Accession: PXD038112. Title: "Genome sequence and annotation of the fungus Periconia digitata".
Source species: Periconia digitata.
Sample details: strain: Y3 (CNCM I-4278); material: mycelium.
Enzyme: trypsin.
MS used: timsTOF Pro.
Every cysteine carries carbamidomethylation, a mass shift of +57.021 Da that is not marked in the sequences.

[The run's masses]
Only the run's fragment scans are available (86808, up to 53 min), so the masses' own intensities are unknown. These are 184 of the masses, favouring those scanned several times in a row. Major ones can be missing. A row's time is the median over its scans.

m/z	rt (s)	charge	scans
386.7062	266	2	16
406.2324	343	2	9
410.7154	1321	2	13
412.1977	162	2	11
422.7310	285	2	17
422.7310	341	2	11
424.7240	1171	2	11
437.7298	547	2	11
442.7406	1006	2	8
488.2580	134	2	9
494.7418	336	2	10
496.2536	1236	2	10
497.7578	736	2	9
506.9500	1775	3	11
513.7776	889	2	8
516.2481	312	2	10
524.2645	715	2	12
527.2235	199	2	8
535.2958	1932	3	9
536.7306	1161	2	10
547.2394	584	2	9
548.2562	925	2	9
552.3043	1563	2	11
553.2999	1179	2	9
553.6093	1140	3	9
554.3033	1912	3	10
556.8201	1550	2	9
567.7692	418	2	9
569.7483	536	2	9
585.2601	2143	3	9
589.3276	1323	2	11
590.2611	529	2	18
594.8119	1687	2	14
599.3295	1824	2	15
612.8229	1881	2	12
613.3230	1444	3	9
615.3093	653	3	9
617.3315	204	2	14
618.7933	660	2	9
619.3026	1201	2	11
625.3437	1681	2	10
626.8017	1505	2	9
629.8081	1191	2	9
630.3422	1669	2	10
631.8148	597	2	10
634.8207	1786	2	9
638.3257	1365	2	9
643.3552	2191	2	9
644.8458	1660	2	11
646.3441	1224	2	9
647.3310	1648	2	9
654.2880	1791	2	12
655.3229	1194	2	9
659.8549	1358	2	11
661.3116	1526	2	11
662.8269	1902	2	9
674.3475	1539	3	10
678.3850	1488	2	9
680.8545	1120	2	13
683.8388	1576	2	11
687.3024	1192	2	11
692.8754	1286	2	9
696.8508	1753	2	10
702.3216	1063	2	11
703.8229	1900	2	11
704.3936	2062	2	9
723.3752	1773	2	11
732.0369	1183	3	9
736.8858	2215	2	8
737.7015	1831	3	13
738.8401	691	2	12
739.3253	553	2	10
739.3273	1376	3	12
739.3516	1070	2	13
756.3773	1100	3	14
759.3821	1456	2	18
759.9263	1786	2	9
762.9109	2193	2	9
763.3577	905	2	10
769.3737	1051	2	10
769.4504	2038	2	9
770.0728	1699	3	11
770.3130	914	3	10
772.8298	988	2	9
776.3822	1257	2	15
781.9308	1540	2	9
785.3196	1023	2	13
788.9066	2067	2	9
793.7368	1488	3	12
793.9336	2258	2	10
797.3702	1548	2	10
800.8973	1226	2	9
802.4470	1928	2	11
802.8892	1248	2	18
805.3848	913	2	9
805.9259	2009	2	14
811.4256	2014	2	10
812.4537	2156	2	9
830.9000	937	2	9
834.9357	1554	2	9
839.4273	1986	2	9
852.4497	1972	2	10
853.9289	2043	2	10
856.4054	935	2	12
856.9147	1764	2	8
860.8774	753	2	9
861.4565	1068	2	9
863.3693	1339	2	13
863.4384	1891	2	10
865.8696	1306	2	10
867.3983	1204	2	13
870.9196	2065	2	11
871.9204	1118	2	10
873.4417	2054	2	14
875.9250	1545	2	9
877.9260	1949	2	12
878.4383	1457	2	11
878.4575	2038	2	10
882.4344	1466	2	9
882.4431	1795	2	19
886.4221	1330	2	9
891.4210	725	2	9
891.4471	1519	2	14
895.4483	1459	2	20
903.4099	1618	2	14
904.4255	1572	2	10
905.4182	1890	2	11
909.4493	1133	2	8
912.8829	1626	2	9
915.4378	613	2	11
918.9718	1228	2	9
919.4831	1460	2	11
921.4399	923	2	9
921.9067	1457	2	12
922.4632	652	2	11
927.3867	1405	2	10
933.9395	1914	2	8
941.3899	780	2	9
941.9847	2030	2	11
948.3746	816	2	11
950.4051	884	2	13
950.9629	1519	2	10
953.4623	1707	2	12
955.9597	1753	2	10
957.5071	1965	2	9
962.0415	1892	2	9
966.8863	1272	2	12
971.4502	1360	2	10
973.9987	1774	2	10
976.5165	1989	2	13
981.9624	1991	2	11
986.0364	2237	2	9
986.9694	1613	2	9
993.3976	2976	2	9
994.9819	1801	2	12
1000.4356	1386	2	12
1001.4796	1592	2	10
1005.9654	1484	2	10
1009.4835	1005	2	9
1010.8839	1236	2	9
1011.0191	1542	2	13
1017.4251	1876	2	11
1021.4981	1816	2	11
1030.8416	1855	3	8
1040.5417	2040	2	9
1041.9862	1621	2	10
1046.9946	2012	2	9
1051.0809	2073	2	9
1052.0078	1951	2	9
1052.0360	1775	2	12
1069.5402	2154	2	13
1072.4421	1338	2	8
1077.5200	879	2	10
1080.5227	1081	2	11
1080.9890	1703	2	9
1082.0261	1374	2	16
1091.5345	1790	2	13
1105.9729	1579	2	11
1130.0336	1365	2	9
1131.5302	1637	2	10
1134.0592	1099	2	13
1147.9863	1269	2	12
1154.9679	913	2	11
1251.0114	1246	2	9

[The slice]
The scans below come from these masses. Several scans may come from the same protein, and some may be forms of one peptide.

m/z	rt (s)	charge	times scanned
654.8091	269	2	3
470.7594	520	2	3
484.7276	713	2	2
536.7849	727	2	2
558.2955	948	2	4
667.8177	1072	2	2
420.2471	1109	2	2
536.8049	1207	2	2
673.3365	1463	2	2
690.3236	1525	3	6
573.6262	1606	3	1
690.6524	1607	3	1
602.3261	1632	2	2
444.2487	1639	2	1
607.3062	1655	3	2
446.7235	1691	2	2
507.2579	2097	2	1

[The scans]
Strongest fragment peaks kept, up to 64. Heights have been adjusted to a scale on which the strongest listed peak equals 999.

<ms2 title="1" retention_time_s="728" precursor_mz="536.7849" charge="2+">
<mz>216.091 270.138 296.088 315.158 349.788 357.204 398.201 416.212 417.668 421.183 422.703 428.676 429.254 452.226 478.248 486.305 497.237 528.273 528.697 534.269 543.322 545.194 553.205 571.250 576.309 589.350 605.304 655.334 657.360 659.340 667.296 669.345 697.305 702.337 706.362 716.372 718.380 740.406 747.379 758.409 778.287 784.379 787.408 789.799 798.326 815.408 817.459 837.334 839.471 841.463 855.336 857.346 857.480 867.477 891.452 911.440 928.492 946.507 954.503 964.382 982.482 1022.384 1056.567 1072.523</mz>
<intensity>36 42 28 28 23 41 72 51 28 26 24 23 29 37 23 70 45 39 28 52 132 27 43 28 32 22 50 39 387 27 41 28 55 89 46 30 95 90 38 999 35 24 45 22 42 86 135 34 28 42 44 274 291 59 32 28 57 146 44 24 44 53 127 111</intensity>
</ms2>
Peak identities:
486.305 → y4
543.322 → y5 +G
657.360 → y6 +N
758.409 → y7 +T
857.480 → y8 +V
429.254 → y8++
416.212 → b4
740.406 → y7-H2O
839.471 → y8-H2O
954.503 → y9-NH3
398.201 → b4-H2O
784.379 → b8-NH3
528.273 → parent-NH3++
Ranked matches:
1. TNVTNGITPR (prob. 0.99)

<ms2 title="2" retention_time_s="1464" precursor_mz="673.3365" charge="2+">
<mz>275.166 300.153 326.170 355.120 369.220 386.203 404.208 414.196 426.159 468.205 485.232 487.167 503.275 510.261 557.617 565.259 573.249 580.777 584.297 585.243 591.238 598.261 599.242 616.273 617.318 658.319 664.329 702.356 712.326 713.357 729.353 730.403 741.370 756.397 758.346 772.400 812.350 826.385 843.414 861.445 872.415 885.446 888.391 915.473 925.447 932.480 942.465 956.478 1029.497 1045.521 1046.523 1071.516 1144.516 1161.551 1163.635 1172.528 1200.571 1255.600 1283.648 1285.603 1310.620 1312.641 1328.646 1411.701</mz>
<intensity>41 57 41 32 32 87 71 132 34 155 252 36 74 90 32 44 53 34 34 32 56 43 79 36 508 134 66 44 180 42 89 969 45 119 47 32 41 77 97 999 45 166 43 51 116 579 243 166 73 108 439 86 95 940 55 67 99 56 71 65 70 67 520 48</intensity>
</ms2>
Peak identities:
275.166 → y2 +QK
404.208 → y3 +E
503.275 → y4 +V
617.318 → y5 +N
730.403 → y6 +L
861.445 → y7 +M
932.480 → y8 +A
1046.523 → y9 +N
1161.551 → y10 +D
300.153 → b3 +ALD
414.196 → b4 +N
485.232 → b5 +A
616.273 → b6 +M
729.353 → b7 +L
942.465 → b9 +NV
1071.516 → b10 +E
386.203 → y3-H2O
1029.497 → y9-NH3
1144.516 → y10-NH3
468.205 → b5-NH3
598.261 → b6-H2O
599.242 → b6-NH3
712.326 → b7-NH3
925.447 → b9-NH3
664.329 → parent-H2O++
Ranked matches:
1. ALDNAMLNVEQK (prob. 0.99)
Probable co-eluting peptide: ADGFAEVFPEHK (2+), giving y4 510.261, b6 591.238, y6 756.397, y7 885.446, y8 956.478

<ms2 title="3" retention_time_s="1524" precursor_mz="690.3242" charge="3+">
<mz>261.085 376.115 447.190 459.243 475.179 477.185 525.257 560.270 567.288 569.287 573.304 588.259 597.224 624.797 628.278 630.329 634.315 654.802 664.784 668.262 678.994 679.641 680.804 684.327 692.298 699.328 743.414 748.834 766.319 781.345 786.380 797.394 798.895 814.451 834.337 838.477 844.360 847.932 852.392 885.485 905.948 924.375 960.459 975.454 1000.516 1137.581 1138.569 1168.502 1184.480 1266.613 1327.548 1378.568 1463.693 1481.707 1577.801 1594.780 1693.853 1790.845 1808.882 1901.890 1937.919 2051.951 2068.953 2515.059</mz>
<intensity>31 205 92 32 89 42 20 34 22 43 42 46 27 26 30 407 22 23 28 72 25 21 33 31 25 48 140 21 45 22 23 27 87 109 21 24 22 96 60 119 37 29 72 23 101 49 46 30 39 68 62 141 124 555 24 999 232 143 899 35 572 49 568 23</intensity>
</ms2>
Peak identities:
573.304 → y6
630.329 → y7 +G
743.414 → y8 +L
814.451 → y9 +A
885.485 → y10 +A
1000.516 → y11 +D
1137.581 → y12 +H
569.287 → y12++
1266.613 → y13 +E
1481.707 → y15 +SQ
1594.780 → y16 +I
1693.853 → y17 +V
1808.882 → y18 +D
1937.919 → y19 +E
261.085 → b2 +ME
376.115 → b3 +D
475.179 → b4 +V
588.259 → b5 +I
1184.480 → b10
748.834 → b14++
624.797 → y13-H2O++
1463.693 → y15-H2O
1790.845 → y18-H2O
960.459 → y19-H2O++
447.190 → a4
560.270 → a5
684.327 → parent-H2O+++
2068.953 → parent
Ranked matches:
1. MEDVISQEHDAALGNGGLGR (prob. 0.99)

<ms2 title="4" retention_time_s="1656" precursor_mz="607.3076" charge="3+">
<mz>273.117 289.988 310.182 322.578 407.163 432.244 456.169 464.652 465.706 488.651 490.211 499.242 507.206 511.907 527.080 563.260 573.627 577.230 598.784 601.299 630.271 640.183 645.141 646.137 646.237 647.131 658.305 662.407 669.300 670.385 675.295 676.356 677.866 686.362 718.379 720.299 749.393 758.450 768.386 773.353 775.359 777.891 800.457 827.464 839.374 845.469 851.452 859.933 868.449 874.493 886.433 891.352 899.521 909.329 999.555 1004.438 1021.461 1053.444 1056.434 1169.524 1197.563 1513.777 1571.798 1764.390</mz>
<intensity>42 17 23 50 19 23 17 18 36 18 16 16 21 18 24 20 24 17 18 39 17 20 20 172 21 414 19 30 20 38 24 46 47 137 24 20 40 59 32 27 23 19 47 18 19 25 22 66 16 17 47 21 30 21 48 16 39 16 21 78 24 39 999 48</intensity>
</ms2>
Peak identities:
686.362 → y6
999.555 → y9 +TVL
676.356 → y12++ +TNH
1571.798 → y14 +GY
859.933 → y15++ +F
573.627 → y15+++
1021.461 → b9
777.891 → y14-NH3++
1004.438 → b9-NH3
601.299 → parent-H2O+++
Ranked matches:
1. TFGYTNHTVLPEALEK (prob. 0.90)

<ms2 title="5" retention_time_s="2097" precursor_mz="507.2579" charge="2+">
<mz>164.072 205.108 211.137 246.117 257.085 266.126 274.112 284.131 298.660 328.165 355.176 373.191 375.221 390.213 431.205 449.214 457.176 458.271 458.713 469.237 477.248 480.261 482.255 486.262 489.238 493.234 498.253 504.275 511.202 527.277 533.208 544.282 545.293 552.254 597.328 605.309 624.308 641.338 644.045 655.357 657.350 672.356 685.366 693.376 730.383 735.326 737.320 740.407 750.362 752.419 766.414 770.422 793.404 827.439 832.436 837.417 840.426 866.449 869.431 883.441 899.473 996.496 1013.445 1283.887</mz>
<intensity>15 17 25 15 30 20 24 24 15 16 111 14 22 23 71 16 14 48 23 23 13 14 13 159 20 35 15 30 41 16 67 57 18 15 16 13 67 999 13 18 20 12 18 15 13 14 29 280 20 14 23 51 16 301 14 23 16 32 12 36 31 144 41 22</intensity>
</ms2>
Peak identities:
284.131 → y2 +QH
431.205 → y3 +F
544.282 → y4 +L
641.338 → y5 +P
740.407 → y6 +V
827.439 → y7 +S
373.191 → b3 +WSV
730.383 → b6 +PLF
266.126 → y2-H2O
624.308 → y5-NH3
355.176 → b3-H2O
840.426 → b7-H2O
498.253 → parent-H2O++
Ranked matches:
1. WSVPLFQH (prob. 0.99)

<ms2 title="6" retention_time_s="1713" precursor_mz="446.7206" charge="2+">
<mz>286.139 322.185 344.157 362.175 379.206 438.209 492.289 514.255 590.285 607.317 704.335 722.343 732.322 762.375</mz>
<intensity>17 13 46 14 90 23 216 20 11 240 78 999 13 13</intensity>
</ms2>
Peak identities:
322.185 → y2 +FR
379.206 → y3 +G
492.289 → y4 +L
607.317 → y5 +D
722.343 → y6 +D
286.139 → b3 +GLD
514.255 → b5 +DL
362.175 → y3-NH3
590.285 → y5-NH3
704.335 → y6-H2O
438.209 → parent-NH3++
Ranked matches:
1. GLDDLGFR (prob. 0.90)

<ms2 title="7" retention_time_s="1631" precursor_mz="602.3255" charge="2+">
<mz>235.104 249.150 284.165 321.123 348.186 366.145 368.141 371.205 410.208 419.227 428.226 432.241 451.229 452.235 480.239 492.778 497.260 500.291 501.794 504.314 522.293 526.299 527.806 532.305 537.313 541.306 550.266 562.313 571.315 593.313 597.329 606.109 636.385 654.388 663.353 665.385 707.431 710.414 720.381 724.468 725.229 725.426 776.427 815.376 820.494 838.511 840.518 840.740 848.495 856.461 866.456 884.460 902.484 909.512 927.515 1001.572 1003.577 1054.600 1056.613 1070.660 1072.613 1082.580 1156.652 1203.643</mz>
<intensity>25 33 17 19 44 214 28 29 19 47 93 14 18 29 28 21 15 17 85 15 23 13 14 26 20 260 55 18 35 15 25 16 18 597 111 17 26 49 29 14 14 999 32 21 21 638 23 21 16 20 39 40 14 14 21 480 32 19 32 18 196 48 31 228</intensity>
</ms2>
Peak identities:
284.165 → y2 +HK
371.205 → y3 +S
428.226 → y4 +G
541.306 → y5 +I
654.388 → y6 +L
725.426 → y7 +A
838.511 → y8 +L
1001.572 → y9 +Y
1072.613 → y10 +A
366.145 → b3 +MAY
550.266 → b5 +LA
663.353 → b6 +L
776.427 → b7 +I
410.208 → y4-H2O
636.385 → y6-H2O
820.494 → y8-H2O
492.778 → y9-NH3++
1054.600 → y10-H2O
527.806 → y10-H2O++
902.484 → b9-H2O
593.313 → parent-H2O++
1203.643 → parent
235.104 → int AY
419.227 → int AYLA
Ranked matches:
1. MAYLALIGSHK (prob. 0.99)

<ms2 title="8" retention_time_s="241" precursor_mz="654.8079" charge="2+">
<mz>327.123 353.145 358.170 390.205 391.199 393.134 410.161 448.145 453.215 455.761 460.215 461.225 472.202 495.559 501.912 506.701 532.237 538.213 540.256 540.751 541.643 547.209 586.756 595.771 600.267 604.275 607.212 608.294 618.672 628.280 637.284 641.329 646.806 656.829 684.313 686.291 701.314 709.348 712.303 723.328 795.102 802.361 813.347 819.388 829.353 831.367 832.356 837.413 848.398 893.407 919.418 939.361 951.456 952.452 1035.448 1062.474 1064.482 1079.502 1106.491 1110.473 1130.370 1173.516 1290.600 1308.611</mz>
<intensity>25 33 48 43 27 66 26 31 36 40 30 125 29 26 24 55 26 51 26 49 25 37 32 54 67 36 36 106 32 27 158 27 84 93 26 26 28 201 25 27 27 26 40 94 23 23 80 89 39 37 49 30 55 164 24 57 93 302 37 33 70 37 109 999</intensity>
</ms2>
Peak identities:
390.205 → y3 +DQK
461.225 → y4 +A
608.294 → y5 +F
709.348 → y6 +T
837.413 → y7 +Q
951.456 → y8 +N
1079.502 → y9 +Q
540.256 → y9++
604.275 → y10++ +Q
358.170 → b3 +TQQ
600.267 → b5 +NQ
701.314 → b6 +T
848.398 → b7 +F
919.418 → b8 +A
819.388 → y7-H2O
1062.474 → y9-NH3
595.771 → y10-NH3++
831.367 → b7-NH3
1308.611 → parent
Ranked matches:
1. TQQNQTFADQK (prob. 0.99)

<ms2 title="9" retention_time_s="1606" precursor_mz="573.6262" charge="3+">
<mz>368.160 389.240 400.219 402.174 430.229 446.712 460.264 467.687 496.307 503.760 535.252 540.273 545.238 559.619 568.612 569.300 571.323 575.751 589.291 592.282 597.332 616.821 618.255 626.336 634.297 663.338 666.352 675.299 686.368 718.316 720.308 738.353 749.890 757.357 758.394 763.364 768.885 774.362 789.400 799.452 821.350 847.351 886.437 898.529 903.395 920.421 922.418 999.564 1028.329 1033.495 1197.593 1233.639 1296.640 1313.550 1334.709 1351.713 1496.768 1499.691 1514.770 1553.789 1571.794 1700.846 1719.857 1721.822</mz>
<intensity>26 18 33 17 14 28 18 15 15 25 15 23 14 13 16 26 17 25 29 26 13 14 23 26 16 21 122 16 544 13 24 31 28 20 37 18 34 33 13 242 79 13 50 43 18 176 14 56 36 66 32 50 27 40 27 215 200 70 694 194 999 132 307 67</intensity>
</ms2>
Against scan 4, the neutral mass is about 101.04 Da lighter. Recurring here: that scan's y6, y9 and y14. Shifted by that mass: scan 4's b9 to 920.421 (b8 here).
Peak identities:
389.240 → y3 +LEK
686.368 → y6 +PEA
799.452 → y7 +L
898.529 → y8 +V
999.564 → y9 +T
1351.713 → y12 +TNH
1514.770 → y13 +Y
1571.794 → y14 +G
368.160 → b3 +FGY
720.308 → b6 +TNH
821.350 → b7 +T
920.421 → b8 +V
1033.495 → b9 +L
1233.639 → y11-NH3
616.821 → y11-H2O++
1334.709 → y12-NH3
1496.768 → y13-H2O
1553.789 → y14-H2O
402.174 → b7-H2O++
903.395 → b8-NH3
Ranked matches:
1. FGYTNHTVLPEALEK (prob. 0.99)

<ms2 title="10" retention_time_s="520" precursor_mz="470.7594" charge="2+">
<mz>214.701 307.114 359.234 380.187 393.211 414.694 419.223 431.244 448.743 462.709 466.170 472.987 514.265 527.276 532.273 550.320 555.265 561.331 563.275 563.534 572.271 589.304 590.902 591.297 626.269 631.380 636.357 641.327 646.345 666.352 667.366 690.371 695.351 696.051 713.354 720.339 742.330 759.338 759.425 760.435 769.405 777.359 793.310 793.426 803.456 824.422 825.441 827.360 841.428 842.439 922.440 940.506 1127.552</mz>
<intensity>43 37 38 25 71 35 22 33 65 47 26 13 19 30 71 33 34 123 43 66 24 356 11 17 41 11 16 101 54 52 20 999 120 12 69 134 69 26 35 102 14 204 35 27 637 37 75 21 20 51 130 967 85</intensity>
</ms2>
Peak identities:
359.234 → y3 +LAR
561.331 → y5 +TT
690.371 → y6 +E
803.456 → y7 +I
380.187 → b3 +HIE
940.506 → parent
Ranked matches:
1. HIETTLAR (prob. 0.90)

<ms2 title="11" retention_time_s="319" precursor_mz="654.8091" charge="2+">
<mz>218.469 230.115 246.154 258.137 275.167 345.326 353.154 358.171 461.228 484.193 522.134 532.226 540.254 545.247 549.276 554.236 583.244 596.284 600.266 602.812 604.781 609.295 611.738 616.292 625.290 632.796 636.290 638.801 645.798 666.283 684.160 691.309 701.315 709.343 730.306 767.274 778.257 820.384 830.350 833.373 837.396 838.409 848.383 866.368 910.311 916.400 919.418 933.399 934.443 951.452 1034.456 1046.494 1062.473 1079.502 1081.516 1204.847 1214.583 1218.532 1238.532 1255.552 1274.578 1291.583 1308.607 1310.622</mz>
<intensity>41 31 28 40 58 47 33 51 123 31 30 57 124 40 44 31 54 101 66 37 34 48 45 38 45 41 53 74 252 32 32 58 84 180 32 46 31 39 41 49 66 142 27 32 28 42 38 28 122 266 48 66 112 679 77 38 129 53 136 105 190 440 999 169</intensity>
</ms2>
The same precursor as scan 8. The peaks in common include scan 8's b7, b8, y4, y6, y7, y8, y9 and y9++.
Peak identities:
275.167 → y2 +QK
461.228 → y4 +AD
709.343 → y6 +TF
837.396 → y7 +Q
951.452 → y8 +N
1079.502 → y9 +Q
540.254 → y9++
230.115 → b2 +TQ
358.171 → b3 +Q
600.266 → b5 +NQ
701.315 → b6 +T
848.383 → b7 +F
919.418 → b8 +A
1034.456 → b9 +D
820.384 → y7-NH3
934.443 → y8-NH3
1062.473 → y9-NH3
583.244 → b5-NH3
645.798 → parent-H2O++
1308.607 → parent
Ranked matches:
1. TQQNQTFADQK (prob. 0.99)

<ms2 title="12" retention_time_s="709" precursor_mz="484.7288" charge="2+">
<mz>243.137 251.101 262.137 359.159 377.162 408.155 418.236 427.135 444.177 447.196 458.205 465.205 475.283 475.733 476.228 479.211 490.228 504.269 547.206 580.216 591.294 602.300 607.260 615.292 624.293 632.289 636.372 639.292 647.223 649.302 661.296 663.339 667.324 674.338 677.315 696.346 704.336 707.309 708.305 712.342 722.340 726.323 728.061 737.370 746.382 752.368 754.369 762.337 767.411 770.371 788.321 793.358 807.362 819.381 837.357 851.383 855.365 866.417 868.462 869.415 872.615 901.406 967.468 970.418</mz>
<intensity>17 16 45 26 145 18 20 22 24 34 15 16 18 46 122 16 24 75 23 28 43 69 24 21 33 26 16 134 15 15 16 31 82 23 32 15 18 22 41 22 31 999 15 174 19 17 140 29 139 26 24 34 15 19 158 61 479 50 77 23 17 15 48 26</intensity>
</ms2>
Peak identities:
262.137 → y2 +DK
377.162 → y3 +D
476.228 → y4 +V
639.292 → y5 +Y
726.323 → y6 +S
855.365 → y7 +E
837.357 → y7-H2O
251.101 → int SY
479.211 → int ESYV
Ranked matches:
1. LESYVDDK (prob. 0.99)

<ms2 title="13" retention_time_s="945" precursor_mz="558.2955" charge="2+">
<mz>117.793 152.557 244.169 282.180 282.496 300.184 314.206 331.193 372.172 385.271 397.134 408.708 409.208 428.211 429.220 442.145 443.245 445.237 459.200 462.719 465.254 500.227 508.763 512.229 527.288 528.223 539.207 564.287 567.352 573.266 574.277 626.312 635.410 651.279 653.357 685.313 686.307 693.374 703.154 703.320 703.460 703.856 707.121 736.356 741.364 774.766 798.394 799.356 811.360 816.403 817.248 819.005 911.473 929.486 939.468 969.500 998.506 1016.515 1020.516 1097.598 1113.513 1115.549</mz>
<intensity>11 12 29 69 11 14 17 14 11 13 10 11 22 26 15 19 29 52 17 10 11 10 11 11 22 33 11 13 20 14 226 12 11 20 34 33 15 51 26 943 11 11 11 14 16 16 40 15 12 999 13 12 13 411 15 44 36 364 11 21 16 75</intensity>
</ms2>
Peak identities:
244.169 → y2 +PK
445.237 → y4 +SN
574.277 → y5 +E
703.320 → y6 +E
816.403 → y7 +I
408.708 → y7++
929.486 → y8 +I
465.254 → y8++
1016.515 → y9 +S
508.763 → y9++
300.184 → b3 +VSI
428.211 → y4-NH3
685.313 → y6-H2O
798.394 → y7-H2O
911.473 → y8-H2O
998.506 → y9-H2O
282.180 → b3-H2O
653.357 → b6-H2O
314.206 → int SII
372.172 → int IEE
443.245 → int SIIE
Ranked matches:
1. VSIIEESNPK (prob. 0.99)

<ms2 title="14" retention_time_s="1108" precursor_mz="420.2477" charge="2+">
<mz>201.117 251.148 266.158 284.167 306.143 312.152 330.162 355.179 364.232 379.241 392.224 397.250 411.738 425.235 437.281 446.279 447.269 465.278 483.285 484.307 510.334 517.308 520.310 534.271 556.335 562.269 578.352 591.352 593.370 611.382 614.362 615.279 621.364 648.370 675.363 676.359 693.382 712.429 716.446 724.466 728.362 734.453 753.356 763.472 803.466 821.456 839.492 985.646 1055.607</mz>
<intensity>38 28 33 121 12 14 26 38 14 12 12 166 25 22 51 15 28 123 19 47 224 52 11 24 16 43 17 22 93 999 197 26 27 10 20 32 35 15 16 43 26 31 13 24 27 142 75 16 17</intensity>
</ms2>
Peak identities:
284.167 → y2 +HK
397.250 → y3 +L
510.334 → y4 +L
611.382 → y5 +T
724.466 → y6 +L
330.162 → b3 +DLT
556.335 → b5 +LL
693.382 → b6 +H
266.158 → y2-H2O
379.241 → y3-H2O
593.370 → y5-H2O
312.152 → b3-H2O
425.235 → b4-H2O
675.363 → b6-H2O
201.117 → a2
411.738 → parent-NH3++
839.492 → parent
251.148 → int LH
364.232 → int LLH
465.278 → int TLLH
Ranked matches:
1. DLTLLHK (prob. 0.99)

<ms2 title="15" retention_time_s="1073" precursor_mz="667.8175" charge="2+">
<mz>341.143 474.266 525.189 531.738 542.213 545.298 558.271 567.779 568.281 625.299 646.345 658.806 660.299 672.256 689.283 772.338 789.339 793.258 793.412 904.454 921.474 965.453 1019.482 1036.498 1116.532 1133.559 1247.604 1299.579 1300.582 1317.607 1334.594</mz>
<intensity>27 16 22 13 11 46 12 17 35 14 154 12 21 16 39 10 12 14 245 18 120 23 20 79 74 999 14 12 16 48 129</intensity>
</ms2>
Peak identities:
474.266 → y4
545.298 → y5 +A
646.345 → y6 +T
793.412 → y7 +F
921.474 → y8 +Q
1036.498 → y9 +D
1133.559 → y10 +P
1247.604 → y11 +N
542.213 → b5
689.283 → b6 +F
904.454 → y8-NH3
1019.482 → y9-NH3
1116.532 → y10-NH3
558.271 → y10-H2O++
525.189 → b5-NH3
672.256 → b6-NH3
658.806 → parent-H2O++
341.143 → int PDQ
Ranked matches:
1. SNPDQFTAEAVR (prob. 0.99)

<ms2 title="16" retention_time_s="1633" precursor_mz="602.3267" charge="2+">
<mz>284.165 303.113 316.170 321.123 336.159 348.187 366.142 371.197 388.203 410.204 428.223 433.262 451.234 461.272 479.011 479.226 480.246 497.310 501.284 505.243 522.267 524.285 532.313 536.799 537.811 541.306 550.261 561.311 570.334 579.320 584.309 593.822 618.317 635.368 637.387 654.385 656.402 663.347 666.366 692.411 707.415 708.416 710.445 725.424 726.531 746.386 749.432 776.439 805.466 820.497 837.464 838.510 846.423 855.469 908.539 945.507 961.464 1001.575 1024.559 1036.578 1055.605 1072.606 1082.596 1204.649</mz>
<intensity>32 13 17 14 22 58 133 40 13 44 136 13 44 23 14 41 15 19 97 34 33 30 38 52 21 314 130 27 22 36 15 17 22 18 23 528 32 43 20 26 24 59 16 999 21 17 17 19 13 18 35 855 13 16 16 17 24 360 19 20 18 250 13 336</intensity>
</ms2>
Same precursor as scan 7 and at about the same time. Recurring here: that scan's y3, y4, y5, y6, y7, y8, y9 and y10.
Peak identities:
284.165 → y2 +HK
371.197 → y3 +S
428.223 → y4 +G
541.306 → y5 +I
654.385 → y6 +L
725.424 → y7 +A
838.510 → y8 +L
1001.575 → y9 +Y
501.284 → y9++
1072.606 → y10 +A
536.799 → y10++
366.142 → b3 +MAY
479.226 → b4 +L
550.261 → b5 +A
663.347 → b6 +L
776.439 → b7 +I
410.204 → y4-H2O
524.285 → y5-NH3
707.415 → y7-H2O
820.497 → y8-H2O
1055.605 → y10-NH3
451.234 → a4
522.267 → a5
593.822 → parent-NH3++
348.187 → int AYL
461.272 → int YLAL
Ranked matches:
1. MAYLALIGSHK (prob. 0.99)

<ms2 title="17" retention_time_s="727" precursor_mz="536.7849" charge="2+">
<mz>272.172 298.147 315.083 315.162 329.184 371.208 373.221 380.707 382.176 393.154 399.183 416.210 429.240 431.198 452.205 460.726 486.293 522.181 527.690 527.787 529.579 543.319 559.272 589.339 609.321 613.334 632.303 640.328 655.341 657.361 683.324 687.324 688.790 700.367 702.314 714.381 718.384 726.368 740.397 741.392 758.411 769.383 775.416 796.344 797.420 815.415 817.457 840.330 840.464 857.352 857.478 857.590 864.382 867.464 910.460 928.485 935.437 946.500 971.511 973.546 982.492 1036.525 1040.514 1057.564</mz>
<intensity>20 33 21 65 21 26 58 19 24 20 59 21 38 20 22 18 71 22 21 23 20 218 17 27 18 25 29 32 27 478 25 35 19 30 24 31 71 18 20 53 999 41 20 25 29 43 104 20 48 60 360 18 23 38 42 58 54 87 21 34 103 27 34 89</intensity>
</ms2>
Same precursor as scan 1 and at about the same time. Shared peaks include that scan's b4, y4, y5, y6, y7 and y8.
Peak identities:
272.172 → y2 +PR
373.221 → y3 +T
486.293 → y4 +I
543.319 → y5 +G
657.361 → y6 +N
329.184 → y6++
758.411 → y7 +T
857.478 → y8 +V
429.240 → y8++
971.511 → y9 +N
315.162 → b3 +TNV
416.210 → b4 +T
700.367 → b7 +NGI
640.328 → y6-NH3
740.397 → y7-H2O
741.392 → y7-NH3
840.464 → y8-NH3
399.183 → b4-NH3
683.324 → b7-NH3
527.787 → parent-H2O++
Ranked matches:
1. TNVTNGITPR (prob. 0.99)

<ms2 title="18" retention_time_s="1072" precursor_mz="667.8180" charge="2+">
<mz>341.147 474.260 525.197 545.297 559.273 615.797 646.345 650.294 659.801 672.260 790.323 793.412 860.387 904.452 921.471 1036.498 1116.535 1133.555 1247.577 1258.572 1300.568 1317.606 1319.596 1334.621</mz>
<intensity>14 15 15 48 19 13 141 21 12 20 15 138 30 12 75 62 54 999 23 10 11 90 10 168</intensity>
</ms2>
The same precursor as scan 15 and at about the same time. Recurring here: scan 15's y4, y5, y6, y7, y8, y9, y10 and y11.
Peak identities:
474.260 → y4
545.297 → y5 +A
646.345 → y6 +T
793.412 → y7 +F
921.471 → y8 +Q
1036.498 → y9 +D
1133.555 → y10 +P
1247.577 → y11 +N
790.323 → b7
904.452 → y8-NH3
1116.535 → y10-NH3
615.797 → y11-NH3++
525.197 → b5-NH3
672.260 → b6-NH3
1334.621 → parent
Ranked matches:
1. SNPDQFTAEAVR (prob. 0.99)

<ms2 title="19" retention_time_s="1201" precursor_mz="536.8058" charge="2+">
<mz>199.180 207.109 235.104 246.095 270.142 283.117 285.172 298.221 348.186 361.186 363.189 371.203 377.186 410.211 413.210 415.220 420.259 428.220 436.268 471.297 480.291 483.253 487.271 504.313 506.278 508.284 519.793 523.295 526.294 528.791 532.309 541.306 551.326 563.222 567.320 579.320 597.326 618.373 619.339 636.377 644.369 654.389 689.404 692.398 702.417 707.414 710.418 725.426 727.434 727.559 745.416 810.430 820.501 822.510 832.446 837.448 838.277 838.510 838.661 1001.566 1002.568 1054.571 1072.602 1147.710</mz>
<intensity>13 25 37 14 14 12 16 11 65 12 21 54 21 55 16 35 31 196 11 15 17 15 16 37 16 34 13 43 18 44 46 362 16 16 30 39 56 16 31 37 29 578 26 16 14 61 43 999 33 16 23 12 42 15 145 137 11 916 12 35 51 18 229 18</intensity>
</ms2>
Against scan 7, the neutral mass is about 131.04 Da lighter. Shared peaks include that scan's y3, y4, y5, y6, y7, y8 and y9. Moved by the same mass: that scan's b3 to 235.104 (b2 here), b6 to 532.309 (b5 here).
Peak identities:
371.203 → y3 +SHK
428.220 → y4 +G
541.306 → y5 +I
654.389 → y6 +L
725.426 → y7 +A
838.510 → y8 +L
1001.566 → y9 +Y
235.104 → b2 +AY
348.186 → b3 +L
532.309 → b5 +AL
702.417 → b7 +IG
410.211 → y4-H2O
523.295 → y5-H2O
636.377 → y6-H2O
707.414 → y7-H2O
820.501 → y8-H2O
207.109 → a2
504.313 → a5
1072.602 → parent
Ranked matches:
1. AYLALIGSHK (prob. 0.99)

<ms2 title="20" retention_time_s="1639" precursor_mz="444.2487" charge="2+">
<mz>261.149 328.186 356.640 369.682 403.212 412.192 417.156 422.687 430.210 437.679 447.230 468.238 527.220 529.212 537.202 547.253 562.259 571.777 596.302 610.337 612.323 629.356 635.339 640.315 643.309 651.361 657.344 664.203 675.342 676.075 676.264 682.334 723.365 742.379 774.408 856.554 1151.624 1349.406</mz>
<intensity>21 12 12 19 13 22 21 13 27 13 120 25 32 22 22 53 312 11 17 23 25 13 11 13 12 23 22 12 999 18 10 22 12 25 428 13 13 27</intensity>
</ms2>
Peak identities:
447.230 → y3 +WNK
562.259 → y4 +D
675.342 → y5 +L
774.408 → y6 +V
430.210 → y3-NH3
657.344 → y5-H2O
328.186 → int VLD
Ranked matches:
1. LVLDWNK (prob. 0.90)

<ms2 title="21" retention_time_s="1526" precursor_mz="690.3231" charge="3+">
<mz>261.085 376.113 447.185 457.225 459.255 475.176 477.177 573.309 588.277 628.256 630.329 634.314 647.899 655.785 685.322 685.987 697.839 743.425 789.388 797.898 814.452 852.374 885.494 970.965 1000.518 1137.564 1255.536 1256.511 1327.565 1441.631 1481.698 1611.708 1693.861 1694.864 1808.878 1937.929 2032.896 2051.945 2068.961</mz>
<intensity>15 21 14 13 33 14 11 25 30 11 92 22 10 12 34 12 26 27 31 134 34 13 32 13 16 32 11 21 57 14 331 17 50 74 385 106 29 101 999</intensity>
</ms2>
The same precursor as scan 3 and at about the same time. Shared peaks include scan 3's y9, y10, y11, y12, y15, y17, y18 and y19.
Peak identities:
573.309 → y6
630.329 → y7 +G
743.425 → y8 +L
814.452 → y9 +A
885.494 → y10 +A
1000.518 → y11 +D
1137.564 → y12 +H
697.839 → y14++ +QE
1481.698 → y15 +S
797.898 → y16++ +I
1693.861 → y17 +V
1808.878 → y18 +D
1937.929 → y19 +E
376.113 → b3 +MED
588.277 → b5 +VI
1255.536 → b11
628.256 → b11++
789.388 → y16-NH3++
2068.961 → parent
457.225 → int EDVI
1694.864 → y17 isotope
Ranked matches:
1. MEDVISQEHDAALGNGGLGR (prob. 0.99)

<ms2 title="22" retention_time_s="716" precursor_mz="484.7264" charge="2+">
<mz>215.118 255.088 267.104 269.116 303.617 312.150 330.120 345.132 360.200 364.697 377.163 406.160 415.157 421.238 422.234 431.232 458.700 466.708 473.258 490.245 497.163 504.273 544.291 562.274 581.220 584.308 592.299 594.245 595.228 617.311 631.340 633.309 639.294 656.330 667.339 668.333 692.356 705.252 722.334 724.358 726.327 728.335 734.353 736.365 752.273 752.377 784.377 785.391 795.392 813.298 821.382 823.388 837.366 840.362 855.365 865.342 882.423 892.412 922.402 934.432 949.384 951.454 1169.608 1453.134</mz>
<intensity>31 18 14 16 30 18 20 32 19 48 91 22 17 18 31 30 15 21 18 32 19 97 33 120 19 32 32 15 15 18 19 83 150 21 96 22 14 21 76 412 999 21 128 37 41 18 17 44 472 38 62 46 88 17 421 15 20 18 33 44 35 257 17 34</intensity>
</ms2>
Same precursor as scan 12 and at about the same time. Recurring here: that scan's y3, y5, y6 and y7.
Peak identities:
377.163 → y3 +DDK
639.294 → y5 +YV
726.327 → y6 +S
855.365 → y7 +E
592.299 → b5
837.366 → y7-H2O
312.150 → b3-H2O
Ranked matches:
1. LESYVDDK (prob. 0.95)
Probable co-eluting peptide: SSAGYDLTR (2+), giving y4 504.273, b6 581.220, y5 667.339, y6 724.358, y7 795.392, y8 882.423

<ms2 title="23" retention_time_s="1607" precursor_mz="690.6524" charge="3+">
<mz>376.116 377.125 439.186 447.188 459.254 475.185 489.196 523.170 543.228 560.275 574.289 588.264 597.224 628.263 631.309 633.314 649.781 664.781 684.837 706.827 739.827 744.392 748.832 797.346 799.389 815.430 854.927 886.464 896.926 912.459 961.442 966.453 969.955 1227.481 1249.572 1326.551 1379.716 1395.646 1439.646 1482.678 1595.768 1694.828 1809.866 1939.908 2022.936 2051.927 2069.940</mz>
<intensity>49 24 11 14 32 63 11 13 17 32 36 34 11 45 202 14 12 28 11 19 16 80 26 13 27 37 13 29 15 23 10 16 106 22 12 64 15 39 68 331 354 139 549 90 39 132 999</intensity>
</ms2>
Compared with scan 3, this peptide measures about 0.98 Da heavier. Shared peaks include that scan's b3, b4, b5 and b14++. Shifted by that mass: that scan's y6 to 574.289, y7 to 631.309, y8 to 744.392, y9 to 815.430, y10 to 886.464.
Peak identities:
574.289 → y6
631.309 → y7 +G
744.392 → y8 +L
815.430 → y9 +A
886.464 → y10 +A
1395.646 → y14
1482.678 → y15 +S
1595.768 → y16 +I
1694.828 → y17 +V
1809.866 → y18 +D
969.955 → y19++ +E
376.116 → b3 +MED
475.185 → b4 +V
588.264 → b5 +I
628.263 → b11++
1326.551 → b12 +A
1439.646 → b13 +L
748.832 → b14++ +G
1249.572 → y13-H2O
896.926 → y18-NH3++
961.442 → y19-NH3++
739.827 → b14-H2O++
797.346 → b15-H2O++
447.188 → a4
2069.940 → parent
Ranked matches:
1. MEDVISQEHDAALGN[Deamidated]GGLGR (prob. 0.95)

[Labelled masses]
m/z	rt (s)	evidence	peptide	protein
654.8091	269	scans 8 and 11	TQQNQTFADQK	Alpha-1,4 glucan phosphorylase (A0A9W4XCY4)
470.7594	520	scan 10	HIETTLAR	Alpha-1,4 glucan phosphorylase (A0A9W4XCY4)
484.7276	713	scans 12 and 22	LESYVDDK	Alpha-1,4 glucan phosphorylase (A0A9W4XCY4)
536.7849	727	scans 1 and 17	TNVTNGITPR	Alpha-1,4 glucan phosphorylase (A0A9W4XCY4)
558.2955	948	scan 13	VSIIEESNPK	Alpha-1,4 glucan phosphorylase (A0A9W4XCY4)
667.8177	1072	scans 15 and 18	SNPDQFTAEAVR	Alpha-1,4 glucan phosphorylase (A0A9W4XCY4)
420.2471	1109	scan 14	DLTLLHK	Alpha-1,4 glucan phosphorylase (A0A9W4XCY4)
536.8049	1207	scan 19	AYLALIGSHK	Alpha-1,4 glucan phosphorylase (A0A9W4XCY4)
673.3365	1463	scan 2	ALDNAMLNVEQK	Alpha-1,4 glucan phosphorylase (A0A9W4XCY4)
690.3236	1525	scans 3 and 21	MEDVISQEHDAALGNGGLGR	Alpha-1,4 glucan phosphorylase (A0A9W4XCY4)
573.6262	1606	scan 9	FGYTNHTVLPEALEK	Alpha-1,4 glucan phosphorylase (A0A9W4XCY4)
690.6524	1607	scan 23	MEDVISQEHDAALGN[Deamidated]GGLGR	Alpha-1,4 glucan phosphorylase (A0A9W4XCY4)
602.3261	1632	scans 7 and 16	MAYLALIGSHK	Alpha-1,4 glucan phosphorylase (A0A9W4XCY4)
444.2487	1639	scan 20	LVLDWNK	Alpha-1,4 glucan phosphorylase (A0A9W4XCY4)
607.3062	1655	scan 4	TFGYTNHTVLPEALEK	Alpha-1,4 glucan phosphorylase (A0A9W4XCY4)
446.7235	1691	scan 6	GLDDLGFR	Alpha-1,4 glucan phosphorylase (A0A9W4XCY4)
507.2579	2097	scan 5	WSVPLFQH	Alpha-1,4 glucan phosphorylase (A0A9W4XCY4)

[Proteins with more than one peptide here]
- Scans 1, 2, 3, 4, 5, 6, 7, 8, 9, 10, 11, 12, 13, 14, 15, 16, 17, 18, 19, 20, 21, 22 and 23: 16 peptides of Alpha-1,4 glucan phosphorylase (PDIGIT_LOCUS213, A0A9W4XCY4). These scans cover residues 75-94, 116-133, 147-158, 164-191, 421-444, 478-487, 491-501, 531-540 and 566-580 of its 891 residues.